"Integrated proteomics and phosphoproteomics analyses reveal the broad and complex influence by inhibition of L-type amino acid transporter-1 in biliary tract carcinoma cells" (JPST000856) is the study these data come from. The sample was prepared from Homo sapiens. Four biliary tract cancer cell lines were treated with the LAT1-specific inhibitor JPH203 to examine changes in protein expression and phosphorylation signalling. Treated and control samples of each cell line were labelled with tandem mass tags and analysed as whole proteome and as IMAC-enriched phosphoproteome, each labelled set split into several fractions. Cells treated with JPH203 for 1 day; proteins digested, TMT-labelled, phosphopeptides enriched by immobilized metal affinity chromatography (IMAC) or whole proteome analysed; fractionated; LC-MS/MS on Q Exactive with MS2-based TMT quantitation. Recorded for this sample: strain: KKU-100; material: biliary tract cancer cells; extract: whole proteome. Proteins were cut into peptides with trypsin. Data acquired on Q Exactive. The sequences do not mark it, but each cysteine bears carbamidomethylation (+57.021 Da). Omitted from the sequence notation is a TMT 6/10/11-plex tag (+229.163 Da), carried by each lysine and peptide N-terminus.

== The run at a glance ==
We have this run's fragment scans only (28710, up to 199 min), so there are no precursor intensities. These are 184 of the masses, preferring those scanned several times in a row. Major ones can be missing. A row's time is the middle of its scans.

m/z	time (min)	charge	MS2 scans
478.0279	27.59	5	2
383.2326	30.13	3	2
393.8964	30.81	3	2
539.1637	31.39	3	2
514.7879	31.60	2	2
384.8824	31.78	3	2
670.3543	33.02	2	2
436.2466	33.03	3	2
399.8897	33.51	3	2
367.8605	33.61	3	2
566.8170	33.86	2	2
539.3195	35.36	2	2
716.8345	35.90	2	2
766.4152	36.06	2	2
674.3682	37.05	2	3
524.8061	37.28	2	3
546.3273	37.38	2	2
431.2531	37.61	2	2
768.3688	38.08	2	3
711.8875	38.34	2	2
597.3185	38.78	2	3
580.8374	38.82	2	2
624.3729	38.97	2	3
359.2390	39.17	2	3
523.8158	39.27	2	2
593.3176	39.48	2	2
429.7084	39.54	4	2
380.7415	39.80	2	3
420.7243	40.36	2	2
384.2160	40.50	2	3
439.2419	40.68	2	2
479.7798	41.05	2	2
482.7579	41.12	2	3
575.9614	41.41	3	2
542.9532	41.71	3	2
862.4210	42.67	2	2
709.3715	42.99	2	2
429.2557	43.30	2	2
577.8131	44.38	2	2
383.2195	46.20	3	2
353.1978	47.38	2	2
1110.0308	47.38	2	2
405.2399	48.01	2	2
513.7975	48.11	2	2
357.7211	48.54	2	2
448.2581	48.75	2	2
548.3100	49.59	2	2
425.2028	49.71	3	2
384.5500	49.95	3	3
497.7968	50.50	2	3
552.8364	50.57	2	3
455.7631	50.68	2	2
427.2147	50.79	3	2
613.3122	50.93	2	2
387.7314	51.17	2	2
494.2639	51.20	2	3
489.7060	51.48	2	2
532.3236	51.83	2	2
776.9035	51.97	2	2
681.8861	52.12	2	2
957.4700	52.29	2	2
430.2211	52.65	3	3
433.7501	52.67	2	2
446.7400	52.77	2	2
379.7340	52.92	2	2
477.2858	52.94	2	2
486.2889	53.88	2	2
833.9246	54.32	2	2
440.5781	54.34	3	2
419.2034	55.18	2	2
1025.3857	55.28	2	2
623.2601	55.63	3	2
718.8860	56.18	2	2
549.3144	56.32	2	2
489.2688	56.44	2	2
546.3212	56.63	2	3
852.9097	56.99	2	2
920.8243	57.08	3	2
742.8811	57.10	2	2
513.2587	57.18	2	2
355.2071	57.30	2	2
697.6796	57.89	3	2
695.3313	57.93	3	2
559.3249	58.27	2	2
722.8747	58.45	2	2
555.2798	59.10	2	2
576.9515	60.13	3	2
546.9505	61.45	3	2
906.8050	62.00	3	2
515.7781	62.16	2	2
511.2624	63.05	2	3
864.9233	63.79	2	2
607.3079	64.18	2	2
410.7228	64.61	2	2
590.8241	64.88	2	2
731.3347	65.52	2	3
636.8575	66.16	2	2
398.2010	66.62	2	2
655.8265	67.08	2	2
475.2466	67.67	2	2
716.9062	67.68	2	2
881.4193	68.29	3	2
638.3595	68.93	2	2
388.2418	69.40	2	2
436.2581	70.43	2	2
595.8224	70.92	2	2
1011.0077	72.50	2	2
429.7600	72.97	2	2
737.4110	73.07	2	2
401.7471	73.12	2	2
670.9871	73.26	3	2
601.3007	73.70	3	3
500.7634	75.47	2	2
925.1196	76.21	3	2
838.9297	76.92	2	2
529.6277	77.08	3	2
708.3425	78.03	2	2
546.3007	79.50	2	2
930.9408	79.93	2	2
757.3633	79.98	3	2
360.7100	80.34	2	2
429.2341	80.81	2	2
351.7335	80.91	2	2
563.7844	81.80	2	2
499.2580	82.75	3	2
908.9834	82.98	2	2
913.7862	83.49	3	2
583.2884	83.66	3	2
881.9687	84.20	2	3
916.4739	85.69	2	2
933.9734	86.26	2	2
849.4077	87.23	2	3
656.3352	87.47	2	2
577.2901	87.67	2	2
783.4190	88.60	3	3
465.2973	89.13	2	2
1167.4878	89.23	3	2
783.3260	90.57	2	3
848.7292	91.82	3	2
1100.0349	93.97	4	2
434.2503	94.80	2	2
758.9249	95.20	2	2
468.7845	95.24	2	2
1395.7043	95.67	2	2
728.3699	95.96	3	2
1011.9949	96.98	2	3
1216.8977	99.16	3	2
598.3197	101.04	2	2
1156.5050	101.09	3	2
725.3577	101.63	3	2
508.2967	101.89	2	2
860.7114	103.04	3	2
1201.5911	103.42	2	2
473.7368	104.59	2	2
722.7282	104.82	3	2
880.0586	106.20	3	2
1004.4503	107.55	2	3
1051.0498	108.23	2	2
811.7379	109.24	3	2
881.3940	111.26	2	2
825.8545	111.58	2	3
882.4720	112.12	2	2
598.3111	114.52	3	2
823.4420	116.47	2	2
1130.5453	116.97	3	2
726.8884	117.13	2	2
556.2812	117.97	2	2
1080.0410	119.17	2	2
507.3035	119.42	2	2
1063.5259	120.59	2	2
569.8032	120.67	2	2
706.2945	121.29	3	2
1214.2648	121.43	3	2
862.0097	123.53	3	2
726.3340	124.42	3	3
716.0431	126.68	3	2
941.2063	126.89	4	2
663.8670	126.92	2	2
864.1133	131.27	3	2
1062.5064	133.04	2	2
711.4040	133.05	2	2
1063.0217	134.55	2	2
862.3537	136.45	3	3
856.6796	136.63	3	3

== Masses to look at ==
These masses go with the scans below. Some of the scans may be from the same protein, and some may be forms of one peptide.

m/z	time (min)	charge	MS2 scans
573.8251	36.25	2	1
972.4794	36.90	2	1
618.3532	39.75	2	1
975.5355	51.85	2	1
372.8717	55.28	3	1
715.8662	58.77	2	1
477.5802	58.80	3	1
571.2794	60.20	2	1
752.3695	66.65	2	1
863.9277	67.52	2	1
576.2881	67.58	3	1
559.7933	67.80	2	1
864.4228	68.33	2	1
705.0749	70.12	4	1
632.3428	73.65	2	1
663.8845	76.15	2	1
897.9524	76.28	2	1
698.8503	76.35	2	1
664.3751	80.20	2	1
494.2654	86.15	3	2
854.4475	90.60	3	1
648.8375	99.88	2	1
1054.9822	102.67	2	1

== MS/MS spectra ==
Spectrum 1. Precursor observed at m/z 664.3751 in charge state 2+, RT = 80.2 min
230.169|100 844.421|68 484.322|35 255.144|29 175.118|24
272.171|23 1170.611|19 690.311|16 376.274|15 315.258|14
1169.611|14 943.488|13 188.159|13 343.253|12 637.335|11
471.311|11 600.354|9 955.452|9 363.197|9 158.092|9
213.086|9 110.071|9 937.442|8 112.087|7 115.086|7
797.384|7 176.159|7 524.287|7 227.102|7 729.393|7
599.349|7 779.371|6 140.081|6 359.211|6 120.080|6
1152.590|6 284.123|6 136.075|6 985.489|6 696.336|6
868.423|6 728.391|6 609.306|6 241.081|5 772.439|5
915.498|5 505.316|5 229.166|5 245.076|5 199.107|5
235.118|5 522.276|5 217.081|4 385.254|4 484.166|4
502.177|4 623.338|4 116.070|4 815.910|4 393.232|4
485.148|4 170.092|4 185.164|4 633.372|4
Putative IDs:
1. IQEEN(+0.98)VIPR - near certain
Protein: Leucine-rich PPR motif-containing protein, mitochondrial (LRPPRC, P42704)
Peak identities:
- 230.169: tag ion
- 844.421: b5
- 484.322: y4
- 255.144: y2-17
- 175.118: y1
- 272.171: y2
- 315.258: a1
- 943.488: b6
- 343.253: b1
- 471.311: b2
- 600.354: b3
- 158.092: y1-17
- 112.087: immonium R-17
- 729.393: b4
- 599.349: y5
- 985.489: y8
- 728.391: y6
- 915.498: a6
- 385.254: y3
- 502.177: int QEEN(+0.98)

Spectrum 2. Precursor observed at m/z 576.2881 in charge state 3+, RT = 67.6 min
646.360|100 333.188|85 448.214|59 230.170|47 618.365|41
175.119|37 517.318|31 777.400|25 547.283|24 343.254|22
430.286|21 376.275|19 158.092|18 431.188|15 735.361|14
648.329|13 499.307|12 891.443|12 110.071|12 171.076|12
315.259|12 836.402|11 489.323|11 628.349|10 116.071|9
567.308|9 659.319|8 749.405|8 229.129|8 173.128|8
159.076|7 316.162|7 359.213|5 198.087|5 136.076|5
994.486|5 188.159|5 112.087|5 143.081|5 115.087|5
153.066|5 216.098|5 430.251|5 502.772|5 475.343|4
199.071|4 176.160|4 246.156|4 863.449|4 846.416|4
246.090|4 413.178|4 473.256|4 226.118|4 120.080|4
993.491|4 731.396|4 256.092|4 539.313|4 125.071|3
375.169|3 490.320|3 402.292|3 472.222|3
Putative IDs:
1. LSSEMNTSTVN(+0.98)SAR - near certain
Protein: Lamin-B1 (LMNB1, P20700)
Peak identities:
- 646.360: b4
- 333.188: y3
- 448.214: y4
- 230.170: tag ion
- 618.365: a4
- 175.119: y1
- 517.318: b3
- 777.400: b5
- 547.283: y5
- 343.254: b1
- 430.286: b2
- 158.092: y1-17
- 431.188: y4-17
- 735.361: y7
- 648.329: y6
- 499.307: b3-18
- 891.443: b6
- 315.259: a1
- 836.402: y8
- 489.323: a3
- 628.349: b4-18
- 749.405: a5
- 229.129: y2-17
- 159.076: int SA
- 316.162: y3-17
- 112.087: immonium R-17
- 216.098: y4-17^2
- 246.156: y2
- 863.449: a6
- 246.090: int MN
- 402.292: a2

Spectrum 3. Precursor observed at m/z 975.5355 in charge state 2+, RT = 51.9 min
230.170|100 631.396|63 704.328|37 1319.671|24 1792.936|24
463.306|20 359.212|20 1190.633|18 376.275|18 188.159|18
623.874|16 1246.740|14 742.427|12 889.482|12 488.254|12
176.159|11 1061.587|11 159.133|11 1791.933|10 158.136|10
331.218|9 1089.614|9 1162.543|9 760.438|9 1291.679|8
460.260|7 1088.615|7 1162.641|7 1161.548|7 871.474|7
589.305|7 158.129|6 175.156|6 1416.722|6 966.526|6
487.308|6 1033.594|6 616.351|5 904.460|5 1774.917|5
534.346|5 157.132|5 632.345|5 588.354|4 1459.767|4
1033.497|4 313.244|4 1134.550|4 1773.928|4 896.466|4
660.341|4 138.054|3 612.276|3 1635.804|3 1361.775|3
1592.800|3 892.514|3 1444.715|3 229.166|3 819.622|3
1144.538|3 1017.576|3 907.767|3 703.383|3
Putative IDs:
1. EETDKEEPASK - near certain
Protein: Lupus La protein (SSB, P05455)
Peak identities:
- 230.170: tag ion
- 631.396: y4
- 704.328: b4
- 1319.671: b7
- 463.306: y2
- 359.212: b1
- 1190.633: b6
- 376.275: y1
- 623.874: y7^2
- 1246.740: y7
- 742.427: y5-18
- 889.482: y6
- 488.254: b2
- 1061.587: b5
- 331.218: a1
- 760.438: y5
- 1291.679: a7
- 460.260: a2
- 1162.641: a6
- 871.474: y6-18
- 589.305: b3
- 1416.722: b8
- 966.526: precursor-18^2
- 487.308: int KE
- 1033.594: a5
- 616.351: int KEE
- 534.346: y3
- 660.341: b7^2
- 1361.775: y8
- 703.383: int ETDK

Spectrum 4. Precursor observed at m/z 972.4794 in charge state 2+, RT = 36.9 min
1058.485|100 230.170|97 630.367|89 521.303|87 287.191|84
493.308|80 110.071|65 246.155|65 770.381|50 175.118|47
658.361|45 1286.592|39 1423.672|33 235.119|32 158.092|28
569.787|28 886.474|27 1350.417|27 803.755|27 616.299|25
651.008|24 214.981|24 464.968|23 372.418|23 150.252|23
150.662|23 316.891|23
Putative IDs:
1. GPHHLDNSSPGPGSEAR - near certain
Protein: Ataxin-2-like protein (ATXN2L, Q8WWM7)
Peak identities:
- 1058.485: y11
- 230.170: tag ion
- 630.367: a4
- 521.303: b3
- 287.191: b1
- 493.308: a3
- 110.071: immonium H
- 246.155: y2
- 770.381: y8
- 175.118: y1
- 658.361: b4
- 1286.592: y13
- 1423.672: y14
- 235.119: int PH
- 158.092: y1-17
- 886.474: b6
- 616.299: y6

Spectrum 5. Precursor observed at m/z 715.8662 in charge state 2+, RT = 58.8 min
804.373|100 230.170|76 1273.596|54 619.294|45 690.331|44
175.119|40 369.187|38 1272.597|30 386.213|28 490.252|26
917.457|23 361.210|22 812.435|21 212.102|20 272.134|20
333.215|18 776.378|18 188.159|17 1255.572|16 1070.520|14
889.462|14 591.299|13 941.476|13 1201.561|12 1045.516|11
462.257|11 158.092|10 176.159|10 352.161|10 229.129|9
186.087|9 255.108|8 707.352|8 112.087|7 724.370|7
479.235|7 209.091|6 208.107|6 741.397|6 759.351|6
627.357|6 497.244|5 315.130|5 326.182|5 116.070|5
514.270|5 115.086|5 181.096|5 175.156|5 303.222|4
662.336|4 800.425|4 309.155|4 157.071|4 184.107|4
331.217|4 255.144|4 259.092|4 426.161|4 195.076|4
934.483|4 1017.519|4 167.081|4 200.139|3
Putative IDs:
1. MEEANIQPNR - near certain
Protein: Leucine-rich PPR motif-containing protein, mitochondrial (LRPPRC, P42704)
Peak identities:
- 804.373: b5
- 230.170: tag ion
- 619.294: b3
- 690.331: b4
- 175.119: y1
- 369.187: y3-17
- 386.213: y3
- 490.252: b2
- 917.457: b6
- 361.210: b1
- 812.435: y7
- 212.102: int PN
- 272.134: y2-17
- 333.215: a1
- 776.378: a5
- 1070.520: y9
- 889.462: a6
- 591.299: a3
- 941.476: y8
- 1045.516: b7
- 462.257: a2
- 158.092: y1-17
- 186.087: int AN
- 707.352: precursor-17^2
- 112.087: immonium R-17
- 724.370: y6-17
- 741.397: y6
- 627.357: y5
- 497.244: y4-17
- 315.130: int EAN
- 514.270: y4
- 662.336: a4
- 184.107: int PN-28
- 259.092: int EE
- 1017.519: a7

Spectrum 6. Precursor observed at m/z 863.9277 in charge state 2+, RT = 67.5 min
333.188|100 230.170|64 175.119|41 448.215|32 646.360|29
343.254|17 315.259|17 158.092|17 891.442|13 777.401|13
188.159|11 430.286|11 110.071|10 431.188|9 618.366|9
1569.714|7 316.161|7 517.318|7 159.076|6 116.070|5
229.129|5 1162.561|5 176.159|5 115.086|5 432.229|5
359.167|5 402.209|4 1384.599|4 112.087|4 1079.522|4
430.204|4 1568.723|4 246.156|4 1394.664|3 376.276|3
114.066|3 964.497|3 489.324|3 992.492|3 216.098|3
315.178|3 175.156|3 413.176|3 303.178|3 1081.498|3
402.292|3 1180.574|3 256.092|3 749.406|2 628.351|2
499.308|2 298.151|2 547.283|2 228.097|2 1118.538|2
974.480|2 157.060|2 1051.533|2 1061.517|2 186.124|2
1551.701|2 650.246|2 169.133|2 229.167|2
Same neutral mass as scan 2, in a different charge state and at about the same time. Shared peaks include that scan's b4, b5, b6, y1, y2, y3, y4 and y5.
Putative IDs:
1. LSSEMNTSTVN(+0.98)SAR - near certain
Protein: Lamin-B1 (LMNB1, P20700)
Peak identities:
- 333.188: y3
- 230.170: tag ion
- 175.119: y1
- 448.215: y4
- 646.360: b4
- 343.254: b1
- 315.259: a1
- 158.092: y1-17
- 891.442: b6
- 777.401: b5
- 430.286: b2
- 431.188: y4-17
- 618.366: a4
- 316.161: y3-17
- 517.318: b3
- 159.076: int SA
- 229.129: y2-17
- 1162.561: b9-18
- 1384.599: y13
- 112.087: immonium R-17
- 1079.522: b8
- 430.204: y4-18
- 246.156: y2
- 1394.664: b11
- 964.497: a7
- 489.324: a3
- 992.492: b7
- 216.098: int NT
- 315.178: y3-18
- 1081.498: y10
- 402.292: a2
- 1180.574: b9
- 749.406: a5
- 628.351: b4-18
- 499.308: b3-18
- 547.283: y5
- 974.480: b7-18
- 1051.533: a8
- 1061.517: b8-18

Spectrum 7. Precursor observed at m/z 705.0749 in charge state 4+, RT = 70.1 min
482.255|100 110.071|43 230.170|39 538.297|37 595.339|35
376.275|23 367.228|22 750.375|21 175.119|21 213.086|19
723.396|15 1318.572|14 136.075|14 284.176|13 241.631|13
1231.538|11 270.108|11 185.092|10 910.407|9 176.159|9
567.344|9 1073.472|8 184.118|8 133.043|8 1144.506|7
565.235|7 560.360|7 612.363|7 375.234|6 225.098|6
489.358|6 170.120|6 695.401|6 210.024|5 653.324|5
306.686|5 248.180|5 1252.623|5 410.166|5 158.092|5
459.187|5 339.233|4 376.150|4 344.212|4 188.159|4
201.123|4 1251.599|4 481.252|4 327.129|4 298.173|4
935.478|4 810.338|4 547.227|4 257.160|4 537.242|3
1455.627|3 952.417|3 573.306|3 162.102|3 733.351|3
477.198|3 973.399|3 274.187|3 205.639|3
Putative IDs:
1. HDLQPDPGDGTHSSAYCPDYTVR - near certain
Protein: Metal transporter CNNM3 (CNNM3, Q8NE01)
Peak identities:
- 482.255: b2
- 110.071: immonium H
- 230.170: tag ion
- 538.297: y4
- 595.339: b3
- 367.228: b1
- 750.375: y6
- 175.119: y1
- 213.086: int PD
- 723.396: b4
- 1318.572: y11
- 136.075: immonium Y
- 241.631: b2^2
- 1231.538: y10
- 270.108: int DPG
- 185.092: int PD-28
- 910.407: y7
- 567.344: a3
- 1073.472: y8
- 184.118: b1^2
- 133.043: immonium C(cam)
- 1144.506: y9
- 565.235: int PGDGTH
- 375.234: y3
- 225.098: int HS
- 695.401: a4
- 653.324: y5
- 158.092: y1-17
- 339.233: a1
- 376.150: int PDY
- 201.123: int TV
- 327.129: int PGDG
- 298.173: b3^2
- 935.478: b6
- 257.160: y2-17
- 537.242: y8^2
- 1455.627: y12
- 733.351: y6-17
- 477.198: int PDYT
- 274.187: y2

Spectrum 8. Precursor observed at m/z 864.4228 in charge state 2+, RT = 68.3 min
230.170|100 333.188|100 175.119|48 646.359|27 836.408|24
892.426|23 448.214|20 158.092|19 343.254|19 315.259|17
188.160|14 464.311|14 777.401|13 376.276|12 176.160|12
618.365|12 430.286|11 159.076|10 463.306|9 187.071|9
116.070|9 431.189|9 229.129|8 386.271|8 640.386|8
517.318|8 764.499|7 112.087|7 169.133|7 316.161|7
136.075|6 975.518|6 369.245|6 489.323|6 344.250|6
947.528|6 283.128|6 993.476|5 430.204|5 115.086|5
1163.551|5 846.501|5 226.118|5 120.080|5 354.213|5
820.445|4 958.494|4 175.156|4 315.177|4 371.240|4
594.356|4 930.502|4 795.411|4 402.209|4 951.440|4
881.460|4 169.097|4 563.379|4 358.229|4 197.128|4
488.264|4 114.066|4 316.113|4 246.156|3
Compared with scan 2, this peptide measures about 0.99 Da heavier. Shared peaks include that scan's b3, b4, b5, y1, y2, y3, y4 and y8. Moved by the same mass: scan 2's b6 to 892.426.
Putative IDs:
1. LSSEMN(+0.98)TSTVN(+0.98)SAR - near certain
Protein: Lamin-B1 (LMNB1, P20700)
Peak identities:
- 230.170: tag ion
- 333.188: y3
- 175.119: y1
- 646.359: b4
- 836.408: y8
- 892.426: b6
- 448.214: y4
- 158.092: y1-17
- 343.254: b1
- 315.259: a1
- 777.401: b5
- 618.365: a4
- 430.286: b2
- 159.076: int SA
- 431.189: y4-17
- 229.129: y2-17
- 517.318: b3
- 112.087: immonium R-17
- 316.161: y3-17
- 489.323: a3
- 993.476: b7
- 430.204: y4-18
- 1163.551: b9-18
- 315.177: y3-18
- 951.440: y9
- 246.156: y2

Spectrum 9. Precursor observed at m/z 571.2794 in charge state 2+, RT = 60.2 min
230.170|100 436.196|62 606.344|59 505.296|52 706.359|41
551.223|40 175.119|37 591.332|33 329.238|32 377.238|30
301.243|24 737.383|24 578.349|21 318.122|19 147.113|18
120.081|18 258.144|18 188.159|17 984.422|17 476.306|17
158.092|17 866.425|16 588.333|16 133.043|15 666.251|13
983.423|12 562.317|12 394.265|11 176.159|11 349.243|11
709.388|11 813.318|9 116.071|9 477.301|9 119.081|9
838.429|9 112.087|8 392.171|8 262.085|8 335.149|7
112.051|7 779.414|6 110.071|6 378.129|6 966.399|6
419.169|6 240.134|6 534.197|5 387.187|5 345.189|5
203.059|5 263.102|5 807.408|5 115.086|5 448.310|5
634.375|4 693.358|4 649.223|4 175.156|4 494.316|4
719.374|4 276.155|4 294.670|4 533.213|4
Putative IDs:
1. VFN(+0.98)DTCR - near certain
Protein: Leucine-rich PPR motif-containing protein, mitochondrial (LRPPRC, P42704)
Peak identities:
- 230.170: tag ion
- 436.196: y3
- 706.359: b4
- 551.223: y4
- 175.119: y1
- 591.332: b3
- 329.238: b1
- 301.243: a1
- 318.122: y2-17
- 120.081: immonium F
- 476.306: b2
- 158.092: y1-17
- 133.043: immonium C(cam)
- 666.251: y5
- 813.318: y6
- 112.087: immonium R-17
- 335.149: y2
- 779.414: a5
- 378.129: int FN(+0.98)D
- 419.169: y3-17
- 534.197: y4-17
- 807.408: b5
- 448.310: a2
- 649.223: y5-17
- 533.213: y4-18

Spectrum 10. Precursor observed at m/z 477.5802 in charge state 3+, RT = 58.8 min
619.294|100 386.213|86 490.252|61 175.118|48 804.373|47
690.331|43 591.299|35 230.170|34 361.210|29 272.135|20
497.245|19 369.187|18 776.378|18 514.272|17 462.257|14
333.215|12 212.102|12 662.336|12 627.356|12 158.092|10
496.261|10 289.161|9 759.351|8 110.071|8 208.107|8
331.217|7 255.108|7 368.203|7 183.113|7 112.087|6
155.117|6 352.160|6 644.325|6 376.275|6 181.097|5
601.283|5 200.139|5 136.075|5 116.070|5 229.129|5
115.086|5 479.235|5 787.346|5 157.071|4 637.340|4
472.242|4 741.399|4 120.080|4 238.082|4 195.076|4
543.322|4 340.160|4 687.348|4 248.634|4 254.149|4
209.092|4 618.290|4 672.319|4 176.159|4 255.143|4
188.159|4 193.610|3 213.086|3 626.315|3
The same neutral mass as scan 5, at another charge and at about the same time. The peaks in common include scan 5's b3, b4, b5, y1, y3, y4, y5 and y6.
Putative IDs:
1. MEEANIQPNR - near certain
Protein: Leucine-rich PPR motif-containing protein, mitochondrial (LRPPRC, P42704)
Peak identities:
- 619.294: b3
- 386.213: y3
- 490.252: b2
- 175.118: y1
- 804.373: b5
- 690.331: b4
- 591.299: a3
- 230.170: tag ion
- 361.210: b1
- 272.135: y2-17
- 497.245: y4-17
- 369.187: y3-17
- 776.378: a5
- 514.272: y4
- 462.257: a2
- 333.215: a1
- 212.102: int PN
- 662.336: a4
- 627.356: y5
- 158.092: y1-17
- 496.261: y4-18
- 289.161: y2
- 368.203: y3-18
- 112.087: immonium R-17
- 601.283: b3-18
- 787.346: b5-17
- 472.242: b2-18
- 741.399: y6
- 340.160: int QPN
- 672.319: b4-18
- 193.610: y3^2

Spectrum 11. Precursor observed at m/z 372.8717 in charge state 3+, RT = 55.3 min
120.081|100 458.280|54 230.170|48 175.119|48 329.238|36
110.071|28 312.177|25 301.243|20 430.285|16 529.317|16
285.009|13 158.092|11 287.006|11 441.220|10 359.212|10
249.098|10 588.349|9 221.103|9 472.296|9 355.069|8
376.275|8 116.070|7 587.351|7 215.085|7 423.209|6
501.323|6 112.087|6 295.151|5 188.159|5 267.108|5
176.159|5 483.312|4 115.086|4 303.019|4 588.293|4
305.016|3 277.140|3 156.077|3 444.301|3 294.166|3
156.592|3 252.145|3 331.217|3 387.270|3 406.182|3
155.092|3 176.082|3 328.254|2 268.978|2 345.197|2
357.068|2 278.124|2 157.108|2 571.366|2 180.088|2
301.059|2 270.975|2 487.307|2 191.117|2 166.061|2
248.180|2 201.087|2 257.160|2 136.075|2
Putative IDs:
1. VEAFEHR - near certain
Protein: Exosome RNA helicase MTR4 (MTREX, P42285)
Peak identities:
- 120.081: immonium F
- 458.280: b2
- 230.170: tag ion
- 175.119: y1
- 329.238: b1
- 110.071: immonium H
- 312.177: y2
- 301.243: a1
- 430.285: a2
- 529.317: b3
- 158.092: y1-17
- 441.220: y3
- 249.098: int EH-18
- 423.209: y3-18
- 501.323: a3
- 112.087: immonium R-17
- 295.151: y2-17
- 267.108: int EH
- 588.293: y4
- 294.166: y2-18
- 156.592: y2^2
- 157.108: y1-18
- 201.087: int EA

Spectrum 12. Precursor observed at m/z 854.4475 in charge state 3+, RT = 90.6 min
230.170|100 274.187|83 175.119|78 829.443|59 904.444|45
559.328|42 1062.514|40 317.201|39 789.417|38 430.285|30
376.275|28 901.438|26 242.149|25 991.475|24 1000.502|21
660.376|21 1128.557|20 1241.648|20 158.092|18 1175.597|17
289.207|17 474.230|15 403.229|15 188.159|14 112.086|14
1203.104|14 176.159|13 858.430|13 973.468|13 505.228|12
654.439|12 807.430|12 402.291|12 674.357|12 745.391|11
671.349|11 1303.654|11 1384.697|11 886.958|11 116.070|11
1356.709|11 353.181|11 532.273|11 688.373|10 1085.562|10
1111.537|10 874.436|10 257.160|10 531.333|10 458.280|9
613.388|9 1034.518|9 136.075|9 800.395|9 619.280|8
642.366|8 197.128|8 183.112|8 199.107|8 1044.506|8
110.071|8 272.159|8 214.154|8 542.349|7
Putative IDs:
1. SLETEN(+0.98)SALQLQVTEREEVR - near certain
Protein: Lamin-B1 (LMNB1, P20700)
Peak identities:
- 230.170: tag ion
- 274.187: y2
- 175.119: y1
- 829.443: y14^2
- 904.444: b6
- 559.328: b3
- 1062.514: b8
- 317.201: b1
- 789.417: b5
- 430.285: b2
- 901.438: y7-17
- 242.149: int LQ
- 991.475: b7
- 1000.502: y8-17
- 660.376: b4
- 1128.557: y9-17
- 1241.648: y10-17
- 158.092: y1-17
- 1175.597: b9
- 289.207: a1
- 403.229: y3
- 112.086: immonium R-17
- 973.468: b7-18
- 402.291: a2
- 671.349: y5-17
- 1303.654: b10
- 886.958: y15^2
- 532.273: y4
- 688.373: y5
- 257.160: y2-17
- 531.333: a3
- 1034.518: a8
- 800.395: y6-17
- 642.366: b4-18
- 1044.506: b8-18
- 272.159: int SAL
- 214.154: int LQ-28

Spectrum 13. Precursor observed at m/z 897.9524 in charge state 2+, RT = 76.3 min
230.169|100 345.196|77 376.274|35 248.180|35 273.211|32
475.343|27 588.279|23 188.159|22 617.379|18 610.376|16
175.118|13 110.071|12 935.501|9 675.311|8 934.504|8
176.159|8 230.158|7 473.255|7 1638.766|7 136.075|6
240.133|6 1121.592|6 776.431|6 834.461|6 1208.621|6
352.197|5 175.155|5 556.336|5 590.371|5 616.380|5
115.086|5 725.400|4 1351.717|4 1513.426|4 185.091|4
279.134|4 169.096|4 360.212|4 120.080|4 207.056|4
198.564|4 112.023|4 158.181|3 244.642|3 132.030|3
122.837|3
Putative IDs:
1. N(+0.98)QN(+0.98)SWGTGEDVK - near certain
Protein: Lamin-B1 (LMNB1, P20700)
Peak identities:
- 230.169: tag ion
- 345.196: b1
- 376.274: y1
- 475.343: y2
- 588.279: b3
- 935.501: y7+i
- 675.311: b4
- 934.504: y7
- 473.255: b2
- 776.431: y5
- 590.371: y3

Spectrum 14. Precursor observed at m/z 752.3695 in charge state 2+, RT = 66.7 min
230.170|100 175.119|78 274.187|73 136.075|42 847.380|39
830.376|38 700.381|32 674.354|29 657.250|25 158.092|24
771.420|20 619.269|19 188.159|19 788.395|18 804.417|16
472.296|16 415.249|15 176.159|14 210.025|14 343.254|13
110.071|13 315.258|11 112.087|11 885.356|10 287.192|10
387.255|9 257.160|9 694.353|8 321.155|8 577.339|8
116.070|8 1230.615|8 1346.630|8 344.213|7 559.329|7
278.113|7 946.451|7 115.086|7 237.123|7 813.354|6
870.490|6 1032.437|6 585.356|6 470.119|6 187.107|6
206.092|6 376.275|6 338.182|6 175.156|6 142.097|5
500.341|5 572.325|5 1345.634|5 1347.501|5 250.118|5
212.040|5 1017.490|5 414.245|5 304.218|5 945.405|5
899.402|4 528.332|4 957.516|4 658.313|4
Putative IDs:
1. LESN(+0.98)NYNTYR - near certain
Protein: Fibroblast growth factor 2 (FGF2, P09038)
Peak identities:
- 230.170: tag ion
- 175.119: y1
- 136.075: immonium Y
- 830.376: y6
- 674.354: b4
- 158.092: y1-17
- 788.395: b5
- 472.296: b2
- 343.254: b1
- 315.258: a1
- 112.087: immonium R-17
- 321.155: y2-17
- 559.329: b3
- 813.354: y6-17
- 1032.437: y8
- 338.182: y2
- 945.405: y7

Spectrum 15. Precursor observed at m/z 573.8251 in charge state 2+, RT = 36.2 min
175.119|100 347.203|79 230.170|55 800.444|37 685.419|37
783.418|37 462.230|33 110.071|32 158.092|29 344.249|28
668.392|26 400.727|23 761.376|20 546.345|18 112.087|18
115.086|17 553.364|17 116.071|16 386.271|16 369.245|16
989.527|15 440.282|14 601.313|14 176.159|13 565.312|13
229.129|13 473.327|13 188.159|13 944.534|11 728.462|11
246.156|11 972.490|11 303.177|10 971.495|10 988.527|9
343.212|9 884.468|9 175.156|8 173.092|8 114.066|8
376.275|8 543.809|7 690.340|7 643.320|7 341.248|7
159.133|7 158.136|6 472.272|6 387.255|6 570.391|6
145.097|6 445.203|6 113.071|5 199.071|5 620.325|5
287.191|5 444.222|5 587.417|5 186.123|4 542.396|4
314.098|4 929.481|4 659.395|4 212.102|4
Putative IDs:
1. RALDDTAR - near certain
Protein: Lamin-B1 (LMNB1, P20700)
Peak identities:
- 175.119: y1
- 347.203: y3
- 230.170: tag ion
- 800.444: b5
- 685.419: b4
- 783.418: b5-17
- 462.230: y4
- 158.092: y1-17
- 668.392: b4-17
- 400.727: b5^2
- 761.376: y7
- 112.087: immonium R-17
- 553.364: b3-17
- 386.271: b1
- 440.282: b2-17
- 565.312: precursor-17^2
- 229.129: y2-17
- 246.156: y2
- 343.212: b4^2
- 884.468: b6-17
- 173.092: int TA
- 690.340: y6
- 570.391: b3
- 145.097: int TA-28
- 445.203: y4-17
- 444.222: y4-18
- 542.396: a3

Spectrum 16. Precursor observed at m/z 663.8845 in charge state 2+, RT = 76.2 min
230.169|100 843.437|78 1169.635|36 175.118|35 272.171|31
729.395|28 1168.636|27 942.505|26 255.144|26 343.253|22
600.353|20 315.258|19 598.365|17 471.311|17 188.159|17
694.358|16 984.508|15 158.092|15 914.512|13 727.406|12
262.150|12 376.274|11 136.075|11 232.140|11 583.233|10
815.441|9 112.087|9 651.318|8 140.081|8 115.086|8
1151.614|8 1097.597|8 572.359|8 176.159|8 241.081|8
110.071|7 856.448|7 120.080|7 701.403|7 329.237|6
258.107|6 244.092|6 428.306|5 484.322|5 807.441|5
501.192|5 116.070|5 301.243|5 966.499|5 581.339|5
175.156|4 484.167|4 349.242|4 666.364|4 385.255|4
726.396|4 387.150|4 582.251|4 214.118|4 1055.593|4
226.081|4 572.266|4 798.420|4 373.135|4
Against scan 1, the neutral mass is about 0.98 Da lighter. The peaks in common include that scan's b1, b2, b3, b4, y1, y2, y3 and y4. Moved by the same mass: scan 1's b5 to 843.437, b6 to 942.505, y5 to 598.365, y6 to 727.406, y8 to 984.508.
Putative IDs:
1. IQEENVIPR - near certain
Protein: Leucine-rich PPR motif-containing protein, mitochondrial (LRPPRC, P42704)
Peak identities:
- 230.169: tag ion
- 843.437: b5
- 175.118: y1
- 272.171: y2
- 729.395: b4
- 942.505: b6
- 255.144: y2-17
- 343.253: b1
- 600.353: b3
- 315.258: a1
- 598.365: y5
- 471.311: b2
- 984.508: y8
- 158.092: y1-17
- 914.512: a6
- 727.406: y6
- 815.441: a5
- 112.087: immonium R-17
- 572.359: a3
- 856.448: y7
- 701.403: a4
- 258.107: int QE
- 244.092: int EN
- 484.322: y4
- 501.192: int QEEN
- 966.499: y8-18
- 581.339: y5-17
- 385.255: y3
- 387.150: int QEE
- 214.118: int NV
- 1055.593: b7
- 226.081: int EN-18
- 373.135: int EEN

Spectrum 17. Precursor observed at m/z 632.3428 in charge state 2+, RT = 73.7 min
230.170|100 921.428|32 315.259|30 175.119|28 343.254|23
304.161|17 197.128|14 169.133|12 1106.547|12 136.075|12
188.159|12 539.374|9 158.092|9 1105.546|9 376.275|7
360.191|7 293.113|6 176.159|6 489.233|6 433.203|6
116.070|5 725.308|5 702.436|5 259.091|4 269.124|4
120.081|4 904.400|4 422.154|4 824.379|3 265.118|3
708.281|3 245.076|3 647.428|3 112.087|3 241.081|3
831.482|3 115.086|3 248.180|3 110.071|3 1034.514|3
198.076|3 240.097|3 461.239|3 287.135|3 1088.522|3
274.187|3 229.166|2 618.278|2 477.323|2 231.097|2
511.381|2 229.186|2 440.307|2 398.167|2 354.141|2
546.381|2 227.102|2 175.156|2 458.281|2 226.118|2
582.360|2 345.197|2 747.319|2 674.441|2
Putative IDs:
1. IPVYEEER - near certain
Protein: Metal transporter CNNM3 (CNNM3, Q8NE01)
Peak identities:
- 230.170: tag ion
- 921.428: y7
- 315.259: a1
- 175.119: y1
- 343.254: b1
- 304.161: y2
- 197.128: int PV
- 169.133: int PV-28
- 136.075: immonium Y
- 539.374: b3
- 158.092: y1-17
- 360.191: int PVY
- 293.113: int YE
- 489.233: int PVYE
- 433.203: y3
- 725.308: y5
- 702.436: b4
- 259.091: int EE
- 904.400: y7-17
- 422.154: int YEE
- 824.379: y6
- 265.118: int YE-28
- 708.281: y5-17
- 112.087: immonium R-17
- 241.081: int EE-18
- 831.482: b5
- 287.135: y2-17
- 618.278: int PVYEE
- 231.097: int EE-28
- 511.381: a3
- 440.307: b2
- 747.319: int PVYEEE
- 674.441: a4

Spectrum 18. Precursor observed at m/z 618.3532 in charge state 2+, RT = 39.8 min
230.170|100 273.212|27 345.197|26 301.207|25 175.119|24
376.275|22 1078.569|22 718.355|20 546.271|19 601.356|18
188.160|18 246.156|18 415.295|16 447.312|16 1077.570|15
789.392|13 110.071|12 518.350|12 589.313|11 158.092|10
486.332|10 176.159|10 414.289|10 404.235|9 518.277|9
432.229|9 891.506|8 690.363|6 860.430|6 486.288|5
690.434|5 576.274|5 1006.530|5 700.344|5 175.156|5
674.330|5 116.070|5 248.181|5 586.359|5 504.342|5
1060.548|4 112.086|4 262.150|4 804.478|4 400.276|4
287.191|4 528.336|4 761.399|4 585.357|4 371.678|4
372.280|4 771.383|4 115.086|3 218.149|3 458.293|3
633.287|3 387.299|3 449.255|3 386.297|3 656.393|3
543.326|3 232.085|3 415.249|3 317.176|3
Putative IDs:
1. DSNATAAK - near certain
Protein: Protein SDA1 homolog (SDAD1, Q9NVU7)
Peak identities:
- 230.170: tag ion
- 345.197: b1
- 376.275: y1
- 718.355: b5
- 546.271: b3
- 447.312: y2
- 789.392: b6
- 518.350: y3
- 404.235: a2
- 518.277: a3
- 432.229: b2
- 891.506: y7
- 690.363: a5
- 860.430: b7
- 690.434: y5
- 700.344: b5-18
- 804.478: y6
- 761.399: a6
- 771.383: b6-18

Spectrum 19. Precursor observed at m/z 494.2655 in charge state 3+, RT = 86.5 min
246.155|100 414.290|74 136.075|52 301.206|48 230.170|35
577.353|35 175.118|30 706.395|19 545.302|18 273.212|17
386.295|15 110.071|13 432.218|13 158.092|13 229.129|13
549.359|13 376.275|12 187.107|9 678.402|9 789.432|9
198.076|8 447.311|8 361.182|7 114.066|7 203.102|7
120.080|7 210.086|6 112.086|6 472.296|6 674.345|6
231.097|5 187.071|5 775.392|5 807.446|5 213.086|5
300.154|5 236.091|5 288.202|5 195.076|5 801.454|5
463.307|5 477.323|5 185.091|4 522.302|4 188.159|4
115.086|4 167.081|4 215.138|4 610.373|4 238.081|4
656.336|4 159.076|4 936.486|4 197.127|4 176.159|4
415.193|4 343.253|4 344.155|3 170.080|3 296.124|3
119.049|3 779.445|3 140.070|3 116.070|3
Putative IDs:
1. ALYETELADAR - near certain
Protein: Lamin-B1 (LMNB1, P20700)
Peak identities:
- 246.155: y2
- 414.290: b2
- 136.075: immonium Y
- 301.206: b1
- 230.170: tag ion
- 577.353: b3
- 175.118: y1
- 706.395: b4
- 545.302: y5
- 273.212: a1
- 386.295: a2
- 432.218: y4
- 158.092: y1-17
- 229.129: y2-17
- 549.359: a3
- 678.402: a4
- 789.432: b5-18
- 361.182: y3
- 203.102: int ET-28
- 112.086: immonium R-17
- 674.345: y6
- 231.097: int ET
- 187.071: int AD
- 775.392: y7
- 807.446: b5
- 213.086: int ET-18
- 300.154: int LAD
- 656.336: y6-18
- 159.076: int AD-28
- 936.486: b6
- 415.193: y4-17
- 344.155: y3-17
- 779.445: a5

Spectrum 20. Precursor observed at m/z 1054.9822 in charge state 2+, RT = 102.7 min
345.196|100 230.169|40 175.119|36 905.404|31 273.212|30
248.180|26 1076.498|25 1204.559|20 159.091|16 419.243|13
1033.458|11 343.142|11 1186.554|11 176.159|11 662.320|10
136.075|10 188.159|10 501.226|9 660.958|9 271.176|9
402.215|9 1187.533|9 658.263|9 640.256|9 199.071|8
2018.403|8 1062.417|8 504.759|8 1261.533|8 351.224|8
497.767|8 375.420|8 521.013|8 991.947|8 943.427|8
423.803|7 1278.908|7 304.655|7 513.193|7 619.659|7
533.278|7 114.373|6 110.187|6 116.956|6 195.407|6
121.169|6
Putative IDs:
1. N(+0.98)TSEQDQPMGGWEMIR - near certain
Protein: Lamin-B1 (LMNB1, P20700)
Peak identities:
- 345.196: b1
- 230.169: tag ion
- 175.119: y1
- 905.404: b6
- 1076.498: y9
- 1204.559: y10
- 159.091: immonium W
- 419.243: y3
- 1033.458: b7
- 343.142: int PMGG
- 1186.554: y10-18
- 662.320: b4
- 271.176: y2-17
- 402.215: y3-17
- 1187.533: y10-17
- 658.263: int PMGGWE
- 533.278: b3

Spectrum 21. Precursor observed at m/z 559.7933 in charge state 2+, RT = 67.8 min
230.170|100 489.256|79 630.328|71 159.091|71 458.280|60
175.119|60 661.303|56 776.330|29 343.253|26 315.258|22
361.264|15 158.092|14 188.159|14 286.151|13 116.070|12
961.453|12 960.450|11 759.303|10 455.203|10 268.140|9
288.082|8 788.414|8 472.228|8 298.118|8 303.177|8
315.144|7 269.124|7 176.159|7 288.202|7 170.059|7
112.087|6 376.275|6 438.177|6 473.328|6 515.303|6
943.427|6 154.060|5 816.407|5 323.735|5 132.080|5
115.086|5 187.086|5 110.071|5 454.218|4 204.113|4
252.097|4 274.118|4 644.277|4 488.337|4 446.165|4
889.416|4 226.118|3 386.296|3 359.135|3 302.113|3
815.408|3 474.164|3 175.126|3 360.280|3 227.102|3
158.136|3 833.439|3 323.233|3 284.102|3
Putative IDs:
1. IN(+0.98)GDWQR - near certain
Protein: Leucine-rich PPR motif-containing protein, mitochondrial (LRPPRC, P42704)
Peak identities:
- 230.170: tag ion
- 489.256: y3
- 630.328: b4
- 159.091: immonium W
- 458.280: b2
- 175.119: y1
- 661.303: y5
- 776.330: y6
- 343.253: b1
- 315.258: a1
- 158.092: y1-17
- 286.151: y2-17
- 759.303: y6-17
- 288.082: int N(+0.98)GD
- 788.414: a5
- 472.228: y3-17
- 303.177: y2
- 315.144: int WQ
- 112.087: immonium R-17
- 515.303: b3
- 816.407: b5
- 274.118: int DW-28
- 644.277: y5-17
- 359.135: int GDW
- 302.113: int DW
- 474.164: int N(+0.98)GDW

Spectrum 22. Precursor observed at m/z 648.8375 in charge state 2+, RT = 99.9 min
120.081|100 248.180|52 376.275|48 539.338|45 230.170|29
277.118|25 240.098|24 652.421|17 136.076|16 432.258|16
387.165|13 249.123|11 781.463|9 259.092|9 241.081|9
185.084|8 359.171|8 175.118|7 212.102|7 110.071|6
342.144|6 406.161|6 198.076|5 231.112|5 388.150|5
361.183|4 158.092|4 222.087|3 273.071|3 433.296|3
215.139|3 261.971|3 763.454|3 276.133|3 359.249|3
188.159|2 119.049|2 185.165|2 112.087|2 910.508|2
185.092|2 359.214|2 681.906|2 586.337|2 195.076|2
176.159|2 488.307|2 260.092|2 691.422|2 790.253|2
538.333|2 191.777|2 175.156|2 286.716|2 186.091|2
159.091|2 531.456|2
Putative IDs: unassigned

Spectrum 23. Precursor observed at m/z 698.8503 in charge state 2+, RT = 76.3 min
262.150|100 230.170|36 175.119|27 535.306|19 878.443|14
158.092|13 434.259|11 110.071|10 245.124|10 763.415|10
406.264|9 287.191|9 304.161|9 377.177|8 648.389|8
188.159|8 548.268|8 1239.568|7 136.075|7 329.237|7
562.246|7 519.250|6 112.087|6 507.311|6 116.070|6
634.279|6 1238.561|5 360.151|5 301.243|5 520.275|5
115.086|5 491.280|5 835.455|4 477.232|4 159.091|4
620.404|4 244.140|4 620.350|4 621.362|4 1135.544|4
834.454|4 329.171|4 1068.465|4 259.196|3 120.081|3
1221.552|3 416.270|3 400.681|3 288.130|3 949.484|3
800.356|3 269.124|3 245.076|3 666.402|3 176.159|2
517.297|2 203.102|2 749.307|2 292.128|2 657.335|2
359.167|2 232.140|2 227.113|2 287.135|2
Putative IDs:
1. GFTLN(+0.98)DAAN(+0.98)SR - near certain
Protein: Leucine-rich PPR motif-containing protein, mitochondrial (LRPPRC, P42704)
Peak identities:
- 262.150: y2
- 230.170: tag ion
- 175.119: y1
- 535.306: b3
- 878.443: b6
- 158.092: y1-17
- 434.259: b2
- 245.124: y2-17
- 763.415: b5
- 406.264: a2
- 287.191: b1
- 377.177: y3
- 648.389: b4
- 519.250: y5
- 112.087: immonium R-17
- 507.311: a3
- 634.279: y6
- 360.151: y3-17
- 477.232: int FTLN(+0.98)
- 244.140: y2-18
- 1135.544: b9
- 259.196: a1
- 120.081: immonium F
- 949.484: b7
- 517.297: b3-18
- 749.307: y7
- 359.167: y3-18

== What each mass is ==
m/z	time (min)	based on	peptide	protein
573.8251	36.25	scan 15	RALDDTAR	LMNB1
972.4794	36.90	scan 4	GPHHLDNSSPGPGSEAR	ATXN2L
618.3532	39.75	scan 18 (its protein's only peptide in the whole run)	DSNATAAK	SDAD1 (rests on one peptide)
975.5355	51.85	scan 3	EETDKEEPASK	SSB
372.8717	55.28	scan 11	VEAFEHR	MTREX
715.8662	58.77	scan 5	MEEANIQPNR	LRPPRC
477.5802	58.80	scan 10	MEEANIQPNR	LRPPRC
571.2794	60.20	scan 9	VFN(+0.98)DTCR	LRPPRC
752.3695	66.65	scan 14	LESN(+0.98)NYNTYR	FGF2
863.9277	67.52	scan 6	LSSEMNTSTVN(+0.98)SAR	LMNB1
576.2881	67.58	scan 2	LSSEMNTSTVN(+0.98)SAR	LMNB1
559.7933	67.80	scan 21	IN(+0.98)GDWQR	LRPPRC
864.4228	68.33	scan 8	LSSEMN(+0.98)TSTVN(+0.98)SAR	LMNB1
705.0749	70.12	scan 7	HDLQPDPGDGTHSSAYCPDYTVR	CNNM3
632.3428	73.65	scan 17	IPVYEEER	CNNM3
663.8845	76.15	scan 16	IQEENVIPR	LRPPRC
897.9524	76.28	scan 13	N(+0.98)QN(+0.98)SWGTGEDVK	LMNB1
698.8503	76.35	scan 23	GFTLN(+0.98)DAAN(+0.98)SR	LRPPRC
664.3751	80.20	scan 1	IQEEN(+0.98)VIPR	LRPPRC
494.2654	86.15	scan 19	ALYETELADAR	LMNB1
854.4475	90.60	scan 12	SLETEN(+0.98)SALQLQVTEREEVR	LMNB1
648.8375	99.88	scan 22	unknown	-
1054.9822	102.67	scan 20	N(+0.98)TSEQDQPMGGWEMIR	LMNB1

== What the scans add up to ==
- Scans 1, 5, 9, 10, 16, 21 and 23: 5 peptides of Leucine-rich PPR motif-containing protein, mitochondrial (LRPPRC, P42704). These scans cover residues 108-114, 188-197, 967-973, 981-989 and 1099-1109 of its 1394 residues.
- Scans 2, 6, 8, 12, 13, 15, 19 and 20: 6 peptides of Lamin-B1 (LMNB1, P20700). These scans cover residues 52-71, 80-98, 277-290, 458-473 and 517-528 of its 586 residues.
- Scans 7 and 17: 2 peptides of Metal transporter CNNM3 (CNNM3, Q8NE01). These scans cover residues 349-356 and 609-631 of its 707 residues.